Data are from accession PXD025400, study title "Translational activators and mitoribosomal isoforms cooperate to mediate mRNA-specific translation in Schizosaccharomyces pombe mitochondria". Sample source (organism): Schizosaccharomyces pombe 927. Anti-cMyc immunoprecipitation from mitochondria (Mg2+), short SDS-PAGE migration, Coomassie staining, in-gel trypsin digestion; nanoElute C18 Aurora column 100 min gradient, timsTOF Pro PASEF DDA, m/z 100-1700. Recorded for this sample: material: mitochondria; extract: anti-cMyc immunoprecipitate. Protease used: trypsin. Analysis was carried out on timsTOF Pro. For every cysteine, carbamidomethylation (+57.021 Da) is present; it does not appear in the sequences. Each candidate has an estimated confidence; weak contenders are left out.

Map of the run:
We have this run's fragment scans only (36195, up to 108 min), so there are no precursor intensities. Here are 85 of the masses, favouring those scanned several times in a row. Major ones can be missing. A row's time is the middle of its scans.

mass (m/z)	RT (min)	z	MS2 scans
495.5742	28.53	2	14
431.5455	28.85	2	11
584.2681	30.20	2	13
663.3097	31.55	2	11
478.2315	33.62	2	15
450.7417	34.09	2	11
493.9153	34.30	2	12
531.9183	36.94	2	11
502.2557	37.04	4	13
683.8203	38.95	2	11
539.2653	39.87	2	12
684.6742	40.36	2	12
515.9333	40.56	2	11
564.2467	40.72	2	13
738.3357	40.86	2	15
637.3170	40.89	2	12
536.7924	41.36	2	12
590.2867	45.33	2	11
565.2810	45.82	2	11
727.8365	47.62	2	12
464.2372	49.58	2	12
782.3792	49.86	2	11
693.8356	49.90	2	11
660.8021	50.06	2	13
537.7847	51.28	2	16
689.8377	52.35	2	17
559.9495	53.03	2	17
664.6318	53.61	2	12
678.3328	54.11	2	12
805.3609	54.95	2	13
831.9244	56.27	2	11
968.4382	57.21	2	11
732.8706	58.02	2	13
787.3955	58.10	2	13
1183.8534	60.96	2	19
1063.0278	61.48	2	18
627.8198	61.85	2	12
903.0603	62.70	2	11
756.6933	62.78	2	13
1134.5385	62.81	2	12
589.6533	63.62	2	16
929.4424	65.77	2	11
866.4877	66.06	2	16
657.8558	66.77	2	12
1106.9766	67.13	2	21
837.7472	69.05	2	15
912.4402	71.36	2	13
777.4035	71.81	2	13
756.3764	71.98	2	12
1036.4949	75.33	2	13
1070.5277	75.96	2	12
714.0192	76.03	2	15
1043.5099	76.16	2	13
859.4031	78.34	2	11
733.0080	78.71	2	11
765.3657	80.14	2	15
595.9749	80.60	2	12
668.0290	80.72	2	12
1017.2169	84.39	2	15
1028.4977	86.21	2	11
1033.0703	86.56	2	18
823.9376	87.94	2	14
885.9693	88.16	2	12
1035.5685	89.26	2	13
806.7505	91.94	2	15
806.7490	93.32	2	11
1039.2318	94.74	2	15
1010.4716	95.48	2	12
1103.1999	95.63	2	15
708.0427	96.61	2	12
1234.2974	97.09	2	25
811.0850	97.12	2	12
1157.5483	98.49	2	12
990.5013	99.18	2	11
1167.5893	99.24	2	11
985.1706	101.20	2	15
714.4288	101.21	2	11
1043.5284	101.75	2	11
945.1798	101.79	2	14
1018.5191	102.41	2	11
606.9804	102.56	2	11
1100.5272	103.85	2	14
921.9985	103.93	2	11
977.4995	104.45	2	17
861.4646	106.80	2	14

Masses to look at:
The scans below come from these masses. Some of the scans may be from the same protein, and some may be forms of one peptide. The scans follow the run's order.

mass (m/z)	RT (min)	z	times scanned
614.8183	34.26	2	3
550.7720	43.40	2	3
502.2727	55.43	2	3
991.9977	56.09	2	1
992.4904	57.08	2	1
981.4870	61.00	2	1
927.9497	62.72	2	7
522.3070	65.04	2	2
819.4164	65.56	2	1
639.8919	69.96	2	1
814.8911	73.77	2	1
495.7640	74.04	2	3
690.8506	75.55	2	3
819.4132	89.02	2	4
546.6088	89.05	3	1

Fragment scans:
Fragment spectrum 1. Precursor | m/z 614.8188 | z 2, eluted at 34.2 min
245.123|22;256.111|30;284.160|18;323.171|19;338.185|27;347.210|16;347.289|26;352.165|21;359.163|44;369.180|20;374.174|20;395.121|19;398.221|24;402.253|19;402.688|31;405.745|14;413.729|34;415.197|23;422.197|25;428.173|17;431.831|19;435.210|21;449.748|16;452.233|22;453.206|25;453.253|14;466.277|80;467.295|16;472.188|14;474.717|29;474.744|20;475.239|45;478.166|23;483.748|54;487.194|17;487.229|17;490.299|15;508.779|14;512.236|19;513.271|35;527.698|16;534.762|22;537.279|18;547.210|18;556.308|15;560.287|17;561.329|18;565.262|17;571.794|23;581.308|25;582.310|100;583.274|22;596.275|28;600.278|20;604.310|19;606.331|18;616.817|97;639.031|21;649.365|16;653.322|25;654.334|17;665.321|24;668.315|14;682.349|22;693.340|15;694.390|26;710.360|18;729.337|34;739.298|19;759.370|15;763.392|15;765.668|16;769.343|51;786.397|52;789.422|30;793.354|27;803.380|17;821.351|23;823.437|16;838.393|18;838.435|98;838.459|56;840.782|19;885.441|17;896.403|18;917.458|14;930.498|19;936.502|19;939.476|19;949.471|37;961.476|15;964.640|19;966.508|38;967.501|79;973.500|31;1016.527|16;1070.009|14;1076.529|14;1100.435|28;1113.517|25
Peak identities: 838.435 is y7+, 466.277 is y3+, 483.748 is y8++, 475.239 is y8-NH3++, 966.508 is y8+, 949.471 is y8-NH3+, 694.390 is y5+, 581.308 is y4+, 474.744 is y8-H2O++, 374.174 is b3-NH3+
Assignment: YVQGSLDYRK, probability 0.99

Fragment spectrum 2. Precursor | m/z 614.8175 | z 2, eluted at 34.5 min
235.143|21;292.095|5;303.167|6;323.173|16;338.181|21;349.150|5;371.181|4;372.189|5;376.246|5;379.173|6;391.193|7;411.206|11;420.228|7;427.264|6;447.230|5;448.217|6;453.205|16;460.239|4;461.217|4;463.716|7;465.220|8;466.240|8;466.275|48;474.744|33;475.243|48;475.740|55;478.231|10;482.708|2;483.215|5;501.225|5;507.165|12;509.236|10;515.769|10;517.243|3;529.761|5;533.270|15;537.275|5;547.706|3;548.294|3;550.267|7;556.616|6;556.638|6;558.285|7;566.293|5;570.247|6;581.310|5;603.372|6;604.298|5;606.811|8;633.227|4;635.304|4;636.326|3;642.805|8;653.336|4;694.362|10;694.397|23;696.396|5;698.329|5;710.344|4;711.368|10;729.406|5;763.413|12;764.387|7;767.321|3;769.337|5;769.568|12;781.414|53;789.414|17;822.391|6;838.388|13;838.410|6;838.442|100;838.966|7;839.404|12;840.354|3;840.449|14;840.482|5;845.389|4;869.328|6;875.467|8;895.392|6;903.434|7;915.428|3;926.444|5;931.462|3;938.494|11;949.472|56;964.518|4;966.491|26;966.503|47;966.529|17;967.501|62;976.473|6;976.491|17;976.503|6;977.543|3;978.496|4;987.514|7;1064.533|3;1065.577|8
The same precursor as scan 1 and at about the same time. Recurring here: scan 1's y3+, y4+, y5+, y7+ and y8+.
Peak identities: 838.442 is y7+, 949.472 is y8-NH3+, 781.414 is y6+, 466.275 is y3+, 475.243 is y8-NH3++, 966.503 is y8+, 474.744 is y8-H2O++, 694.397 is y5+, 235.143 is a2+, 763.413 is y6-H2O+, 411.206 is y7-NH3++, 1065.577 is y9+, 420.228 is a4+, 764.387 is y6-NH3+, 391.193 is b3+, 448.217 is b4+, 372.189 is VQGS internal, 581.310 is y4+, 517.243 is b5-H2O+, 1064.533 is b9-H2O+
Assignment: YVQGSLDYRK, probability 0.99

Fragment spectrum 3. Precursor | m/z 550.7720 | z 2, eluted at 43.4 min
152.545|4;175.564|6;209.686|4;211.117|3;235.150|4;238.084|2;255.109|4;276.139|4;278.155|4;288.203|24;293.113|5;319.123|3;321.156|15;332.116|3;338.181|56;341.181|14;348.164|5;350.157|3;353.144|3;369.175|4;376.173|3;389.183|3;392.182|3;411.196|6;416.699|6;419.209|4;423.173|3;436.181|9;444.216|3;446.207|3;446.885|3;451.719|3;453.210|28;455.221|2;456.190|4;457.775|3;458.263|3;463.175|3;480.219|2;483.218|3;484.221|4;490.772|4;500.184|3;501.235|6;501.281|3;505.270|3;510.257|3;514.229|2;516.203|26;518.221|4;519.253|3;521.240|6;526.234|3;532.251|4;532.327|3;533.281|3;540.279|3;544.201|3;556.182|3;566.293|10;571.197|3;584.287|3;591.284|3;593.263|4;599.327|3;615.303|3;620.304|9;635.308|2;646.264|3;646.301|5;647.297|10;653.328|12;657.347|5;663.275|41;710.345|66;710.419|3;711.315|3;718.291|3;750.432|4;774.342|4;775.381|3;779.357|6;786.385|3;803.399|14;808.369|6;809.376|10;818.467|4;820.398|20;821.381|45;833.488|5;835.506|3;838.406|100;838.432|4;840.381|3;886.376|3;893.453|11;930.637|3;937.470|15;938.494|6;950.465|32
Against scan 2, the neutral mass is about 128.09 Da lighter. Shifted by that mass: scan 2's y3+ to 338.181 (y2+ here), y4+ to 453.210 (y3+ here), y5+ to 566.293 (y4+ here), y6+ to 653.328 (y5+ here), y7+ to 710.345 (y6+ here).
Peak identities: 838.406 is y7+, 710.345 is y6+, 338.181 is y2+, 821.381 is y7-NH3+, 453.210 is y3+, 820.398 is y7-H2O+, 937.470 is y8+, 321.156 is y2-NH3+, 653.328 is y5+, 566.293 is y4+, 436.181 is y3-NH3+, 411.196 is y7-NH3++, 518.221 is b5-NH3+, 392.182 is LDY internal, 635.308 is y5-H2O+
Assignment: YVQGSLDYR, probability 0.99

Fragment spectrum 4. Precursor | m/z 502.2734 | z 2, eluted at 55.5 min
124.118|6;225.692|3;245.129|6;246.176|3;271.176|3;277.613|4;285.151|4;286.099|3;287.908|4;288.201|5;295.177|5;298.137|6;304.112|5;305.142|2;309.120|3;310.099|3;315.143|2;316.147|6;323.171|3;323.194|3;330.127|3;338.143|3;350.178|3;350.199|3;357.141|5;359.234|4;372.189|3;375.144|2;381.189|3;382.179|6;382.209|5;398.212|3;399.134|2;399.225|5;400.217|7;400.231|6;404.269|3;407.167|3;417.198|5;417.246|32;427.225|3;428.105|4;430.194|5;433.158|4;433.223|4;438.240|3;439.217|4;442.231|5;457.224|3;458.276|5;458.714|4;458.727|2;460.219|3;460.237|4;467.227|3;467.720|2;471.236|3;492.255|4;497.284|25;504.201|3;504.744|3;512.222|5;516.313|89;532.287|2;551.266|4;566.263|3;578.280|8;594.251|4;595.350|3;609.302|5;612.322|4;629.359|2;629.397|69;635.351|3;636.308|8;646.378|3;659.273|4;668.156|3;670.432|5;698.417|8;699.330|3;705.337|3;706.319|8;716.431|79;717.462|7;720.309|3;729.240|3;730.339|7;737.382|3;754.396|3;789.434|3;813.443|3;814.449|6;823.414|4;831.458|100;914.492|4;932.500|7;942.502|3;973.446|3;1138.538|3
Peak identities: 831.458 is y7+, 516.313 is y4+, 716.431 is y6+, 629.397 is y5+, 417.246 is y3+, 698.417 is y6-H2O+, 400.217 is y3-NH3+, 932.500 is y8+, 316.147 is DSL internal, 298.137 is DSL-H2O internal, 304.112 is TDS internal, 357.141 is b4-H2O+, 288.201 is y2+, 417.198 is TDSL internal, 914.492 is y8-H2O+, 271.176 is y2-NH3+, 813.443 is y7-H2O+, 350.199 is y6-NH3++, 375.144 is b4+
Assignment: ATDSLVELR, probability 0.99

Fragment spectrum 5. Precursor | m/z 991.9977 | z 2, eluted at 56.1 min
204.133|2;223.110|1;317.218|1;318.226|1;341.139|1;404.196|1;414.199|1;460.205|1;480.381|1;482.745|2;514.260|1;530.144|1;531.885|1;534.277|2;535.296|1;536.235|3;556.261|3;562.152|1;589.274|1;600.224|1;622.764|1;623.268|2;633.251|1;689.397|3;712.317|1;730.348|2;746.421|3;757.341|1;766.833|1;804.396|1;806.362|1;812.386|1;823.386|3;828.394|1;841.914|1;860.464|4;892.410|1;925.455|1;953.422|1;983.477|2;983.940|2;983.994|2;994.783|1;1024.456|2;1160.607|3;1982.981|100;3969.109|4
Peak identities: 1982.981 is parent+, 860.464 is y8+, 536.235 is b4+, 1160.607 is y11+, 823.386 is b7+, 689.397 is y6+, 746.421 is y7+, 983.477 is parent-NH3++, 204.133 is y2+, 623.268 is b5+, 1024.456 is b9+, 892.410 is b8-H2O+, 806.362 is b7-NH3+, 317.218 is y3+
Assignment: KEYDSTVSNVNGPQFIGK, probability 0.99

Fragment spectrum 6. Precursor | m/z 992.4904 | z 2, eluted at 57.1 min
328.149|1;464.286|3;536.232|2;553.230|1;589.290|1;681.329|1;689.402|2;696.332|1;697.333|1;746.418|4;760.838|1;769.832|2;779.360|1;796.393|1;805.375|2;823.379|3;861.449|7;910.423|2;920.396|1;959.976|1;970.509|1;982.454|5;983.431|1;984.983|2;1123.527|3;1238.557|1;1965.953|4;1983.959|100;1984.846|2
Relative to scan 5, this peptide measures about 0.99 Da heavier. The peaks in common include scan 5's b4+, b7+, y6+ and y7+. Moved by the same mass: that scan's y8+ to 861.449.
Peak identities: 1983.959 is parent+, 861.449 is y8+, 746.418 is y7+, 1123.527 is b10+, 464.286 is y4+, 823.379 is b7+, 805.375 is b7-H2O+, 536.232 is b4+, 910.423 is b8+, 689.402 is y6+, 1238.557 is b11+, 760.838 is b14++
Assignment: KEYDSTVSNVN[Deamidated]GPQFIGK, probability 0.90

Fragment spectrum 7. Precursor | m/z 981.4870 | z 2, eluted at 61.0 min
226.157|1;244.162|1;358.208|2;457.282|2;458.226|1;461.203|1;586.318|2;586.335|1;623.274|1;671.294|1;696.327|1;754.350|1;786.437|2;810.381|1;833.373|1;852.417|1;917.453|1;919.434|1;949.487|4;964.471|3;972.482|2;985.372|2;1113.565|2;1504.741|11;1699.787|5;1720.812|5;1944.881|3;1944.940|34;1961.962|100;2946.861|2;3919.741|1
Peak identities: 1961.962 is parent+, 1504.741 is y13+, 1720.812 is y15+, 949.487 is y8+, 358.208 is y3+, 786.437 is y7+, 972.482 is parent-H2O++, 457.282 is y4+, 586.318 is y5+, 458.226 is b4+, 244.162 is y2+, 696.327 is b7-NH3+, 833.373 is b8-NH3+, 917.453 is y16++, 810.381 is y14++, 226.157 is y2-H2O+, 623.274 is b11-H2O++
Assignment: QLTDPSAHYYSLEVNPK, probability 0.99

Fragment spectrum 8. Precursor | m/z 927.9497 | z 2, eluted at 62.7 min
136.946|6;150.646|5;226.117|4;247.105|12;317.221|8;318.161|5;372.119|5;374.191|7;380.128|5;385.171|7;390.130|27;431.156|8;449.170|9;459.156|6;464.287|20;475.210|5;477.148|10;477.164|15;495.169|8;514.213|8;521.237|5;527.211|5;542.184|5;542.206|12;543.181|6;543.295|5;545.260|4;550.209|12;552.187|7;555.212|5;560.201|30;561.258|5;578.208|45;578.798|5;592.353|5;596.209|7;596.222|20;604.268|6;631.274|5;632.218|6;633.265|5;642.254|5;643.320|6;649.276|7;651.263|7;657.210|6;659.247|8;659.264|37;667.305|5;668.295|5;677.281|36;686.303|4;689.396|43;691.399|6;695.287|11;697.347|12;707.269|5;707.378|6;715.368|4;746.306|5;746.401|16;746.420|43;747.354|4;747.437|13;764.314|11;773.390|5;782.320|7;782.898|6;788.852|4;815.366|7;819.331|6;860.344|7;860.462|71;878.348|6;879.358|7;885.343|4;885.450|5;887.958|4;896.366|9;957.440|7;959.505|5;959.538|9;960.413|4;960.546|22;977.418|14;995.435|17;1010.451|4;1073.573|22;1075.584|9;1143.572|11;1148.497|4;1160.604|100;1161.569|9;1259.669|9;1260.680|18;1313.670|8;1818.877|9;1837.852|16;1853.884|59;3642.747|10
Against scan 5, this peptide measures about 128.10 Da lighter. The peaks in common include that scan's y3+, y6+, y7+, y8+ and y11+. Shifted by that mass: scan 5's b5+ to 495.169 (b4+ here), b7+ to 695.287 (b6+ here), b9+ to 896.366 (b8+ here).
Peak identities: 1160.604 is y11+, 860.462 is y8+, 578.208 is b5-H2O+, 746.420 is y7+, 689.396 is y6+, 677.281 is b6-H2O+, 390.130 is b3-H2O+, 1073.573 is y10+, 596.222 is b5+, 464.287 is y4+, 995.435 is b9+, 477.164 is b4-H2O+, 977.418 is b9-H2O+, 764.314 is b7-H2O+, 695.287 is b6+, 1143.572 is y11-NH3+, 959.538 is y9+, 896.366 is b8+, 1259.669 is y12+, 495.169 is b4+, 317.221 is y3+, 782.320 is b7+, 878.348 is b8-H2O+, 773.390 is y15-NH3++, 543.295 is PQFIG internal, 592.353 is y5+, 1148.497 is b11-H2O+, 226.117 is PQ internal, 715.368 is y14-H2O++
Assignment: EYDSTVSNVNGPQFIGK, probability 0.99

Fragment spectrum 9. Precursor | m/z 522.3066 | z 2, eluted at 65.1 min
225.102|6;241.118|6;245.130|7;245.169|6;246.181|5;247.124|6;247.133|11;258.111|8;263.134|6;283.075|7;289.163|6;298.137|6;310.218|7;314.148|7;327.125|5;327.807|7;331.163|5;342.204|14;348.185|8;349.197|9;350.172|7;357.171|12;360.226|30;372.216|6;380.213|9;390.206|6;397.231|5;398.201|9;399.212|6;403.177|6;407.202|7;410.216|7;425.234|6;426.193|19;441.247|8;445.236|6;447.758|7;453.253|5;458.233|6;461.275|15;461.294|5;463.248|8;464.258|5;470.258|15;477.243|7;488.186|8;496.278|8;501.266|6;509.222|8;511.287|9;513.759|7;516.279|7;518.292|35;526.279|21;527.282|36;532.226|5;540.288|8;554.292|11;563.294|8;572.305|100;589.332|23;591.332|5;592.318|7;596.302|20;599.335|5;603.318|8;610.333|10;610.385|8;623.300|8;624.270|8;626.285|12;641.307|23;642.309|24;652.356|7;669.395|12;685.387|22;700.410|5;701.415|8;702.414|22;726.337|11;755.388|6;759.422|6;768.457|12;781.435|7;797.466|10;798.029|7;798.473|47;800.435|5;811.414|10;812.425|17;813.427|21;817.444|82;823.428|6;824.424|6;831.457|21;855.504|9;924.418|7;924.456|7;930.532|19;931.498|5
Peak identities: 572.305 is y6-NH3+, 817.444 is y8+, 518.292 is y5+, 589.332 is y6+, 685.387 is y7-NH3+, 702.414 is y7+, 930.532 is y9+, 461.275 is y4+, 342.204 is b3+, 348.185 is y3+, 501.266 is y5-NH3+, 331.163 is y3-NH3+
Assignment: IIDLAGLSNK, probability 0.99

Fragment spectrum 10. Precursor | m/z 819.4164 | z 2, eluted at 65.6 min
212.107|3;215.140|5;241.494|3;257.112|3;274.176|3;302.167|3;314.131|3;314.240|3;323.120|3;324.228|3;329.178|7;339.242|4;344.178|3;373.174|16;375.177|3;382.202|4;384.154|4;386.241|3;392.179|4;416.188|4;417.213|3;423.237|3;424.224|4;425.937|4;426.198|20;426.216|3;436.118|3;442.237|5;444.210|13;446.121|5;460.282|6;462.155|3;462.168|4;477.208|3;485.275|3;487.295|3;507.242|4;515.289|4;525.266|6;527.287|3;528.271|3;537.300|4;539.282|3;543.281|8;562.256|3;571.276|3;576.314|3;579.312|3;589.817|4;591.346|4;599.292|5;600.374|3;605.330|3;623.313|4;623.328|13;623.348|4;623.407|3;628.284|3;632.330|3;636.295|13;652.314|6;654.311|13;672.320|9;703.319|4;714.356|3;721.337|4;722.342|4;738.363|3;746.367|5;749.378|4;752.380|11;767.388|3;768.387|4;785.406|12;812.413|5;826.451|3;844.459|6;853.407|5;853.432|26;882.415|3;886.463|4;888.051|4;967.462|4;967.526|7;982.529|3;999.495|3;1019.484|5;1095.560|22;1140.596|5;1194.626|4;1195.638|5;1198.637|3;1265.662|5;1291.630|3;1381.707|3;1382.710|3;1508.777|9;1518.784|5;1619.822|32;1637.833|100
Peak identities: 1637.833 is parent+, 853.432 is y7+, 1095.560 is y9+, 426.198 is b4-H2O+, 373.174 is b3+, 654.311 is b6-H2O+, 444.210 is b4+, 785.406 is b7+, 752.380 is y6+, 672.320 is b6+, 1508.777 is y13+, 543.281 is b5+, 329.178 is y3-H2O+, 525.266 is b5-H2O+, 460.282 is y4+, 1195.638 is y10+ M+1, 1265.662 is y11+, 746.367 is b13++, 886.463 is b8+, 1194.626 is y10+, 623.348 is y5+, 507.242 is ITEY internal, 768.387 is b7-NH3+, 539.282 is y9-H2O++, 1291.630 is b11+, 605.330 is y5-H2O+, 767.388 is b7-H2O+
Assignment: EKDAVEITEYIEAK, probability 0.99

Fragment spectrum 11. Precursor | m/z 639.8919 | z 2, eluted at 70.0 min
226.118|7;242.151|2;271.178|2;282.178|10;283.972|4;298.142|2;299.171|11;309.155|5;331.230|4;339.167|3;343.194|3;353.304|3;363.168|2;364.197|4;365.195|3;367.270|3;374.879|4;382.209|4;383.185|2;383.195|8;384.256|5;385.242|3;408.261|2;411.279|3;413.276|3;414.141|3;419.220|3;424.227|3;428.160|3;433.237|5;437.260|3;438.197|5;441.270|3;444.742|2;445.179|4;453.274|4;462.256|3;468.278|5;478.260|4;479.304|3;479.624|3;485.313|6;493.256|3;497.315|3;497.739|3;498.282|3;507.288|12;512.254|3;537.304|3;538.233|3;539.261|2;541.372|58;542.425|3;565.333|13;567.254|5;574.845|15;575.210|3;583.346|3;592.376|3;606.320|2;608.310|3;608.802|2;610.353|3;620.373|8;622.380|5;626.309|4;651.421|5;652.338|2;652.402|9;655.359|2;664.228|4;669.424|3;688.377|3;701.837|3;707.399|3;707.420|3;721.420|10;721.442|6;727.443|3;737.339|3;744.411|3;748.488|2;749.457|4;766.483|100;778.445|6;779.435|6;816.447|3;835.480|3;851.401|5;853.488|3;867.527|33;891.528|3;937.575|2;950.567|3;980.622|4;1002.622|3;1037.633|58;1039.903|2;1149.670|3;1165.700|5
Peak identities: 766.483 is y7+, 1037.633 is y10+, 541.372 is y5+, 867.527 is y8+, 574.845 is y11-NH3++, 507.288 is PQPLA internal, 299.171 is b3+, 652.402 is y6-NH3+, 620.373 is PQPLAL internal, 226.118 is PQ internal, 1165.700 is y11+, 749.457 is y7-NH3+, 980.622 is y9+, 331.230 is y3+, 610.353 is b6+, 835.480 is b8+, 669.424 is y6+, 583.346 is y11++, 242.151 is b2+, 271.178 is a3+
Assignment: LQGLTPQPLALK, probability 0.99

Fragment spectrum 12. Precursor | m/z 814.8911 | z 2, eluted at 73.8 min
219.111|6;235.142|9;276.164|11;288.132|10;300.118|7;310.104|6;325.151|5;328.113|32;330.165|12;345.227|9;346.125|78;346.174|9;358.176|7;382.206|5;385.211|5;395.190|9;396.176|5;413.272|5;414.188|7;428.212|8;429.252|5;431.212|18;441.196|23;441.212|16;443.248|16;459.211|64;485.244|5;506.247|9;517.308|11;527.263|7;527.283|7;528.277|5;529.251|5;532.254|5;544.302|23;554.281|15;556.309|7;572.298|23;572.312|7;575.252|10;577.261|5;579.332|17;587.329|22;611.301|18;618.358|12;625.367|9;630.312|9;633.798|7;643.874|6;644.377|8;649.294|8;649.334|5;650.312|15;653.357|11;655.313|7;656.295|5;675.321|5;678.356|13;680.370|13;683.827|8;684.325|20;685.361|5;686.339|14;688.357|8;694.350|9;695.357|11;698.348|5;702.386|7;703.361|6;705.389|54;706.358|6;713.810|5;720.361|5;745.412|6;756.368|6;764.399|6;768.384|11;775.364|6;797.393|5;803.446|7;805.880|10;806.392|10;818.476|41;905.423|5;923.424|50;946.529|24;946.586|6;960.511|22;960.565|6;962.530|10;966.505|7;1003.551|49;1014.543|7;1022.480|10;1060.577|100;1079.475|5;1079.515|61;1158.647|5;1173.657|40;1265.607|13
Peak identities: 1079.515 is y10+, 923.424 is y8+, 579.332 is y5+, 1265.607 is y11+, 805.880 is parent-H2O++, 1022.480 is y9+, 235.142 is a2+, 346.174 is b3-H2O+, 345.227 is y3+, 694.350 is y6+, 683.827 is y12++, 688.357 is b6-H2O+, 706.358 is b6+, 675.321 is y12-NH3++, 532.254 is b4-H2O+, 905.423 is y8-H2O+
Assignment: VYTWGVNDDYALGR, probability 0.99

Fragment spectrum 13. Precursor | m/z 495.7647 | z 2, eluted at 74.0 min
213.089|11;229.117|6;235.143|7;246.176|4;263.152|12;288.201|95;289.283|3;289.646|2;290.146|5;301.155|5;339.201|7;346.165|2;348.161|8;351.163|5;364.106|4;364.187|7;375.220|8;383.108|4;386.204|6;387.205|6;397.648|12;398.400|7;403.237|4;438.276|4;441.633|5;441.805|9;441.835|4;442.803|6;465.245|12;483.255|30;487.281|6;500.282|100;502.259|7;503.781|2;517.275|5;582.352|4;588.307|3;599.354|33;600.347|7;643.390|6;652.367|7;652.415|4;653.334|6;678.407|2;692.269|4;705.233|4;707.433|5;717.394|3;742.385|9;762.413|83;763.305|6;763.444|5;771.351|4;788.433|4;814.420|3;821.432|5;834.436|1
Peak identities: 500.282 is y4+, 288.201 is y2+, 762.413 is y6+, 599.354 is y5+, 483.255 is y4-NH3+, 364.187 is a3+, 229.117 is b2+, 386.204 is y3-NH3+, 403.237 is y3+, 588.307 is b5+
Assignment: DLYVPDLR, probability 0.99

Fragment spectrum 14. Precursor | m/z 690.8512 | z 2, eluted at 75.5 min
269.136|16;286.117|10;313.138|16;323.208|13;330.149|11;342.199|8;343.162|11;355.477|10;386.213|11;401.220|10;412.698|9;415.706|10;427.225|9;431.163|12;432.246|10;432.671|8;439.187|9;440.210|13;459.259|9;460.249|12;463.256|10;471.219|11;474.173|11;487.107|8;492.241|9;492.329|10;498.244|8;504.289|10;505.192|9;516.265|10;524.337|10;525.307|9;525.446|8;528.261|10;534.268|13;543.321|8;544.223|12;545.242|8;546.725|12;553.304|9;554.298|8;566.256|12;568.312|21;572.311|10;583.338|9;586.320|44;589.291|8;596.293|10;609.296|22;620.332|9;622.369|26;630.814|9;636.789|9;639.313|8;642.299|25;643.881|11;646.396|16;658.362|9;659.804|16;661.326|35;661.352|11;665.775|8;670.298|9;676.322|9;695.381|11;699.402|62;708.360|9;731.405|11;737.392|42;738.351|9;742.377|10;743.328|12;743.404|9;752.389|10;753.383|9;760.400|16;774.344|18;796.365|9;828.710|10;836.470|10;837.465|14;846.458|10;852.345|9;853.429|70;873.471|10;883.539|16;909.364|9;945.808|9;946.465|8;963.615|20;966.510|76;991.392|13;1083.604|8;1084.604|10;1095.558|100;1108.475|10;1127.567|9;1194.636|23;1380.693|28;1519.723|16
Relative to scan 10, the neutral mass is about 257.13 Da lighter. Shared peaks include scan 10's y6+, y7+, y9+ and y10+.
Peak identities: 1095.558 is y9+, 966.510 is y8+, 853.429 is y7+, 1380.693 is parent+, 1194.636 is y10+, 528.261 is b5+, 752.389 is y6+, 427.225 is y7++
Assignment: DAVEITEYIEAK, probability 0.90

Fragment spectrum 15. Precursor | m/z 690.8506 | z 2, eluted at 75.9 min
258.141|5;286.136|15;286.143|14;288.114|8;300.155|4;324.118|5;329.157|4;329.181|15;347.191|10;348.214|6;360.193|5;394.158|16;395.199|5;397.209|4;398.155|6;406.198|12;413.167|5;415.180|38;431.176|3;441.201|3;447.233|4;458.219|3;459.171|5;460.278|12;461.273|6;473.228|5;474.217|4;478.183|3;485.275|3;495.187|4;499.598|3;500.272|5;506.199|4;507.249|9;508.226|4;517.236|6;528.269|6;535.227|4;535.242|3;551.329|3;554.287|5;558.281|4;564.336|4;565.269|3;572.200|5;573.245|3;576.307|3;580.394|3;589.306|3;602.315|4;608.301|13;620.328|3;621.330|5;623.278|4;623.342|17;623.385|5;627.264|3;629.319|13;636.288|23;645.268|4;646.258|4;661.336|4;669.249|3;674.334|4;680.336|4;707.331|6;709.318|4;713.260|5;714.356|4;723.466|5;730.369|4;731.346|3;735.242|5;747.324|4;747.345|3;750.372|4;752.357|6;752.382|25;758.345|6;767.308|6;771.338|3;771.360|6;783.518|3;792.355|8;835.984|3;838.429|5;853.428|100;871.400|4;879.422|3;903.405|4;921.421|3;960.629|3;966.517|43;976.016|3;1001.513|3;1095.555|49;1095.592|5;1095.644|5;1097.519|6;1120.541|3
The same precursor as scan 14 and at about the same time. The peaks in common include that scan's b5+, y6+, y7+, y8+ and y9+.
Peak identities: 853.428 is y7+, 1095.555 is y9+, 966.517 is y8+, 415.180 is b4+, 752.382 is y6+, 623.342 is y5+, 394.158 is TEY internal, 329.181 is y3-H2O+, 286.143 is b3+, 629.319 is b6+, 406.198 is EYI internal, 460.278 is y4+, 347.191 is y3+, 507.249 is ITEY internal, 758.345 is b7+, 528.269 is b5+, 473.228 is EITE internal, 500.272 is a5+, 258.141 is a3+, 300.155 is AVE internal, 903.405 is b8-H2O+, 535.242 is EYIE internal, 921.421 is b8+, 589.306 is y10-NH3++
Assignment: DAVEITEYIEAK, probability 0.99

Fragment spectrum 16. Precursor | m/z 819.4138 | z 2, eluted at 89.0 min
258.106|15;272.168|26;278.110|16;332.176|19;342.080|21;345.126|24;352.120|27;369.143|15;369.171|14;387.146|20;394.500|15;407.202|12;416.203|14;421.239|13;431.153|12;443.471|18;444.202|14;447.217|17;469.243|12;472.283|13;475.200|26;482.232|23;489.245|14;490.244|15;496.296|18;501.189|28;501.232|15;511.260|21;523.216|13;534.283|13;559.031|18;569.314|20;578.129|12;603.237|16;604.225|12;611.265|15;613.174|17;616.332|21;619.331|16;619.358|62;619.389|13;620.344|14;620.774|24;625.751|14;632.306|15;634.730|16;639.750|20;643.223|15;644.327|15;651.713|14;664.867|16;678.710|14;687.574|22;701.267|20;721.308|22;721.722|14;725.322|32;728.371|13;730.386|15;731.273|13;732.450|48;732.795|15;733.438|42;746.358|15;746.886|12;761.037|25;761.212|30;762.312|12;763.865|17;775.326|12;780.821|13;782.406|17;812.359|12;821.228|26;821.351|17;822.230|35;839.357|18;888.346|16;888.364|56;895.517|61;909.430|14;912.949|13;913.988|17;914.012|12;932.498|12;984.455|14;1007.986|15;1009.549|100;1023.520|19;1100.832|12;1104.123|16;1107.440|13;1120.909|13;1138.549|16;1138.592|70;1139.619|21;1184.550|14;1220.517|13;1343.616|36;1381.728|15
Peak identities: 1009.549 is y8+, 1138.592 is y9+, 619.358 is y5+, 895.517 is y7+, 888.364 is b7-H2O+, 732.450 is y6+, 725.322 is b6-H2O+, 272.168 is y2+, 482.232 is b4-H2O+, 511.260 is YIFS internal, 387.146 is b3+, 258.106 is b2+, 369.143 is b3-H2O+, 611.265 is b5-H2O+, 472.283 is y4+
Assignment: EQELENYIFSLPR, probability 0.99

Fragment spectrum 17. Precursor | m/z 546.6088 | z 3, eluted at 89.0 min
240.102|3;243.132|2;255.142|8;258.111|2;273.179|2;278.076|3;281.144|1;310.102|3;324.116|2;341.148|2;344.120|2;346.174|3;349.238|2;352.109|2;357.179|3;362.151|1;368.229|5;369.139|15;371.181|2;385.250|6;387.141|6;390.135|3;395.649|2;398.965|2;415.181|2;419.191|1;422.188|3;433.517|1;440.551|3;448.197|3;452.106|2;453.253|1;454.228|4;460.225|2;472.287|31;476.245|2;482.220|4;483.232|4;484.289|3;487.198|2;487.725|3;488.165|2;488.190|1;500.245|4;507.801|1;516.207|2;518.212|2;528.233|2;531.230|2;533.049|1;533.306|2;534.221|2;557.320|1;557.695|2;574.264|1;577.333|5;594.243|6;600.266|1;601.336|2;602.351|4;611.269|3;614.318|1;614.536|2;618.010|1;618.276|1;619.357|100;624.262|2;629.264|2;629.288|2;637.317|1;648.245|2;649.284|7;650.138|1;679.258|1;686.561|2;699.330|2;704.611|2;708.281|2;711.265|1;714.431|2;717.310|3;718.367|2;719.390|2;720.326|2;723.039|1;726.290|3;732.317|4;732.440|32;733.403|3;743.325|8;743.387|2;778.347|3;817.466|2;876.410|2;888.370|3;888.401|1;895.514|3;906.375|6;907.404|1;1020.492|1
Same neutral mass as scan 16, in a different charge state and at about the same time. Shared peaks include that scan's b2+, y4+, y5+, y6+ and y7+.
Peak identities: 619.357 is y5+, 732.440 is y6+, 472.287 is y4+, 369.139 is b3-H2O+, 743.325 is b6+, 255.142 is y2-NH3+, 906.375 is b7+, 385.250 is y3+, 368.229 is y3-NH3+, 500.245 is b4+, 482.220 is b4-H2O+, 726.290 is b6-NH3+, 357.179 is LEN internal, 895.514 is y7+, 888.370 is b7-H2O+, 611.269 is b5-H2O+, 240.102 is b2-H2O+, 629.288 is b5+, 258.111 is b2+, 714.431 is y6-H2O+, 601.336 is y5-H2O+
Assignment: EQELENYIFSLPR, probability 0.99

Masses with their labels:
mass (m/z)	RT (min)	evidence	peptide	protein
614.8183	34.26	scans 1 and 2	YVQGSLDYRK	SPBPB21E7.04c
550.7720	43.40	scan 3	YVQGSLDYR	SPBPB21E7.04c
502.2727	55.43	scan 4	ATDSLVELR	SPBPB21E7.04c
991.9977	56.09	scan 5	KEYDSTVSNVNGPQFIGK	SPBPB21E7.04c
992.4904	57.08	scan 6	KEYDSTVSNVN[Deamidated]GPQFIGK	SPBPB21E7.04c
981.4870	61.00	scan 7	QLTDPSAHYYSLEVNPK	SPBPB21E7.04c
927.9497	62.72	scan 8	EYDSTVSNVNGPQFIGK	SPBPB21E7.04c
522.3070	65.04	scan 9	IIDLAGLSNK	SPBPB21E7.04c
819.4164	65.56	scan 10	EKDAVEITEYIEAK	SPBPB21E7.04c
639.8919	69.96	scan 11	LQGLTPQPLALK	pim1
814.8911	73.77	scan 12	VYTWGVNDDYALGR	pim1
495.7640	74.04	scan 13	DLYVPDLR	SPBPB21E7.04c (or a close relative)
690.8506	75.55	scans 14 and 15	DAVEITEYIEAK	SPBPB21E7.04c
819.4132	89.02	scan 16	EQELENYIFSLPR	SPBPB21E7.04c
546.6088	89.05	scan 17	EQELENYIFSLPR	SPBPB21E7.04c

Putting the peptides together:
- Scans 1, 2, 3, 4, 5, 6, 7, 8, 9, 10, 13, 14, 15, 16 and 17: 11 peptides of Probable catechol O-methyltransferase 2 (SPBPB21E7.04c, Q8NKC1). These scans cover residues 36-48, 115-131, 139-148, 156-164, 187-194, 224-250 and 268-281 of its 281 residues. 1 of the peptides could also come from a close relative.
- Scans 11 and 12: 2 peptides of Protein pim1 (pim1, P28745). These scans cover residues 129-142 and 268-279 of its 539 residues.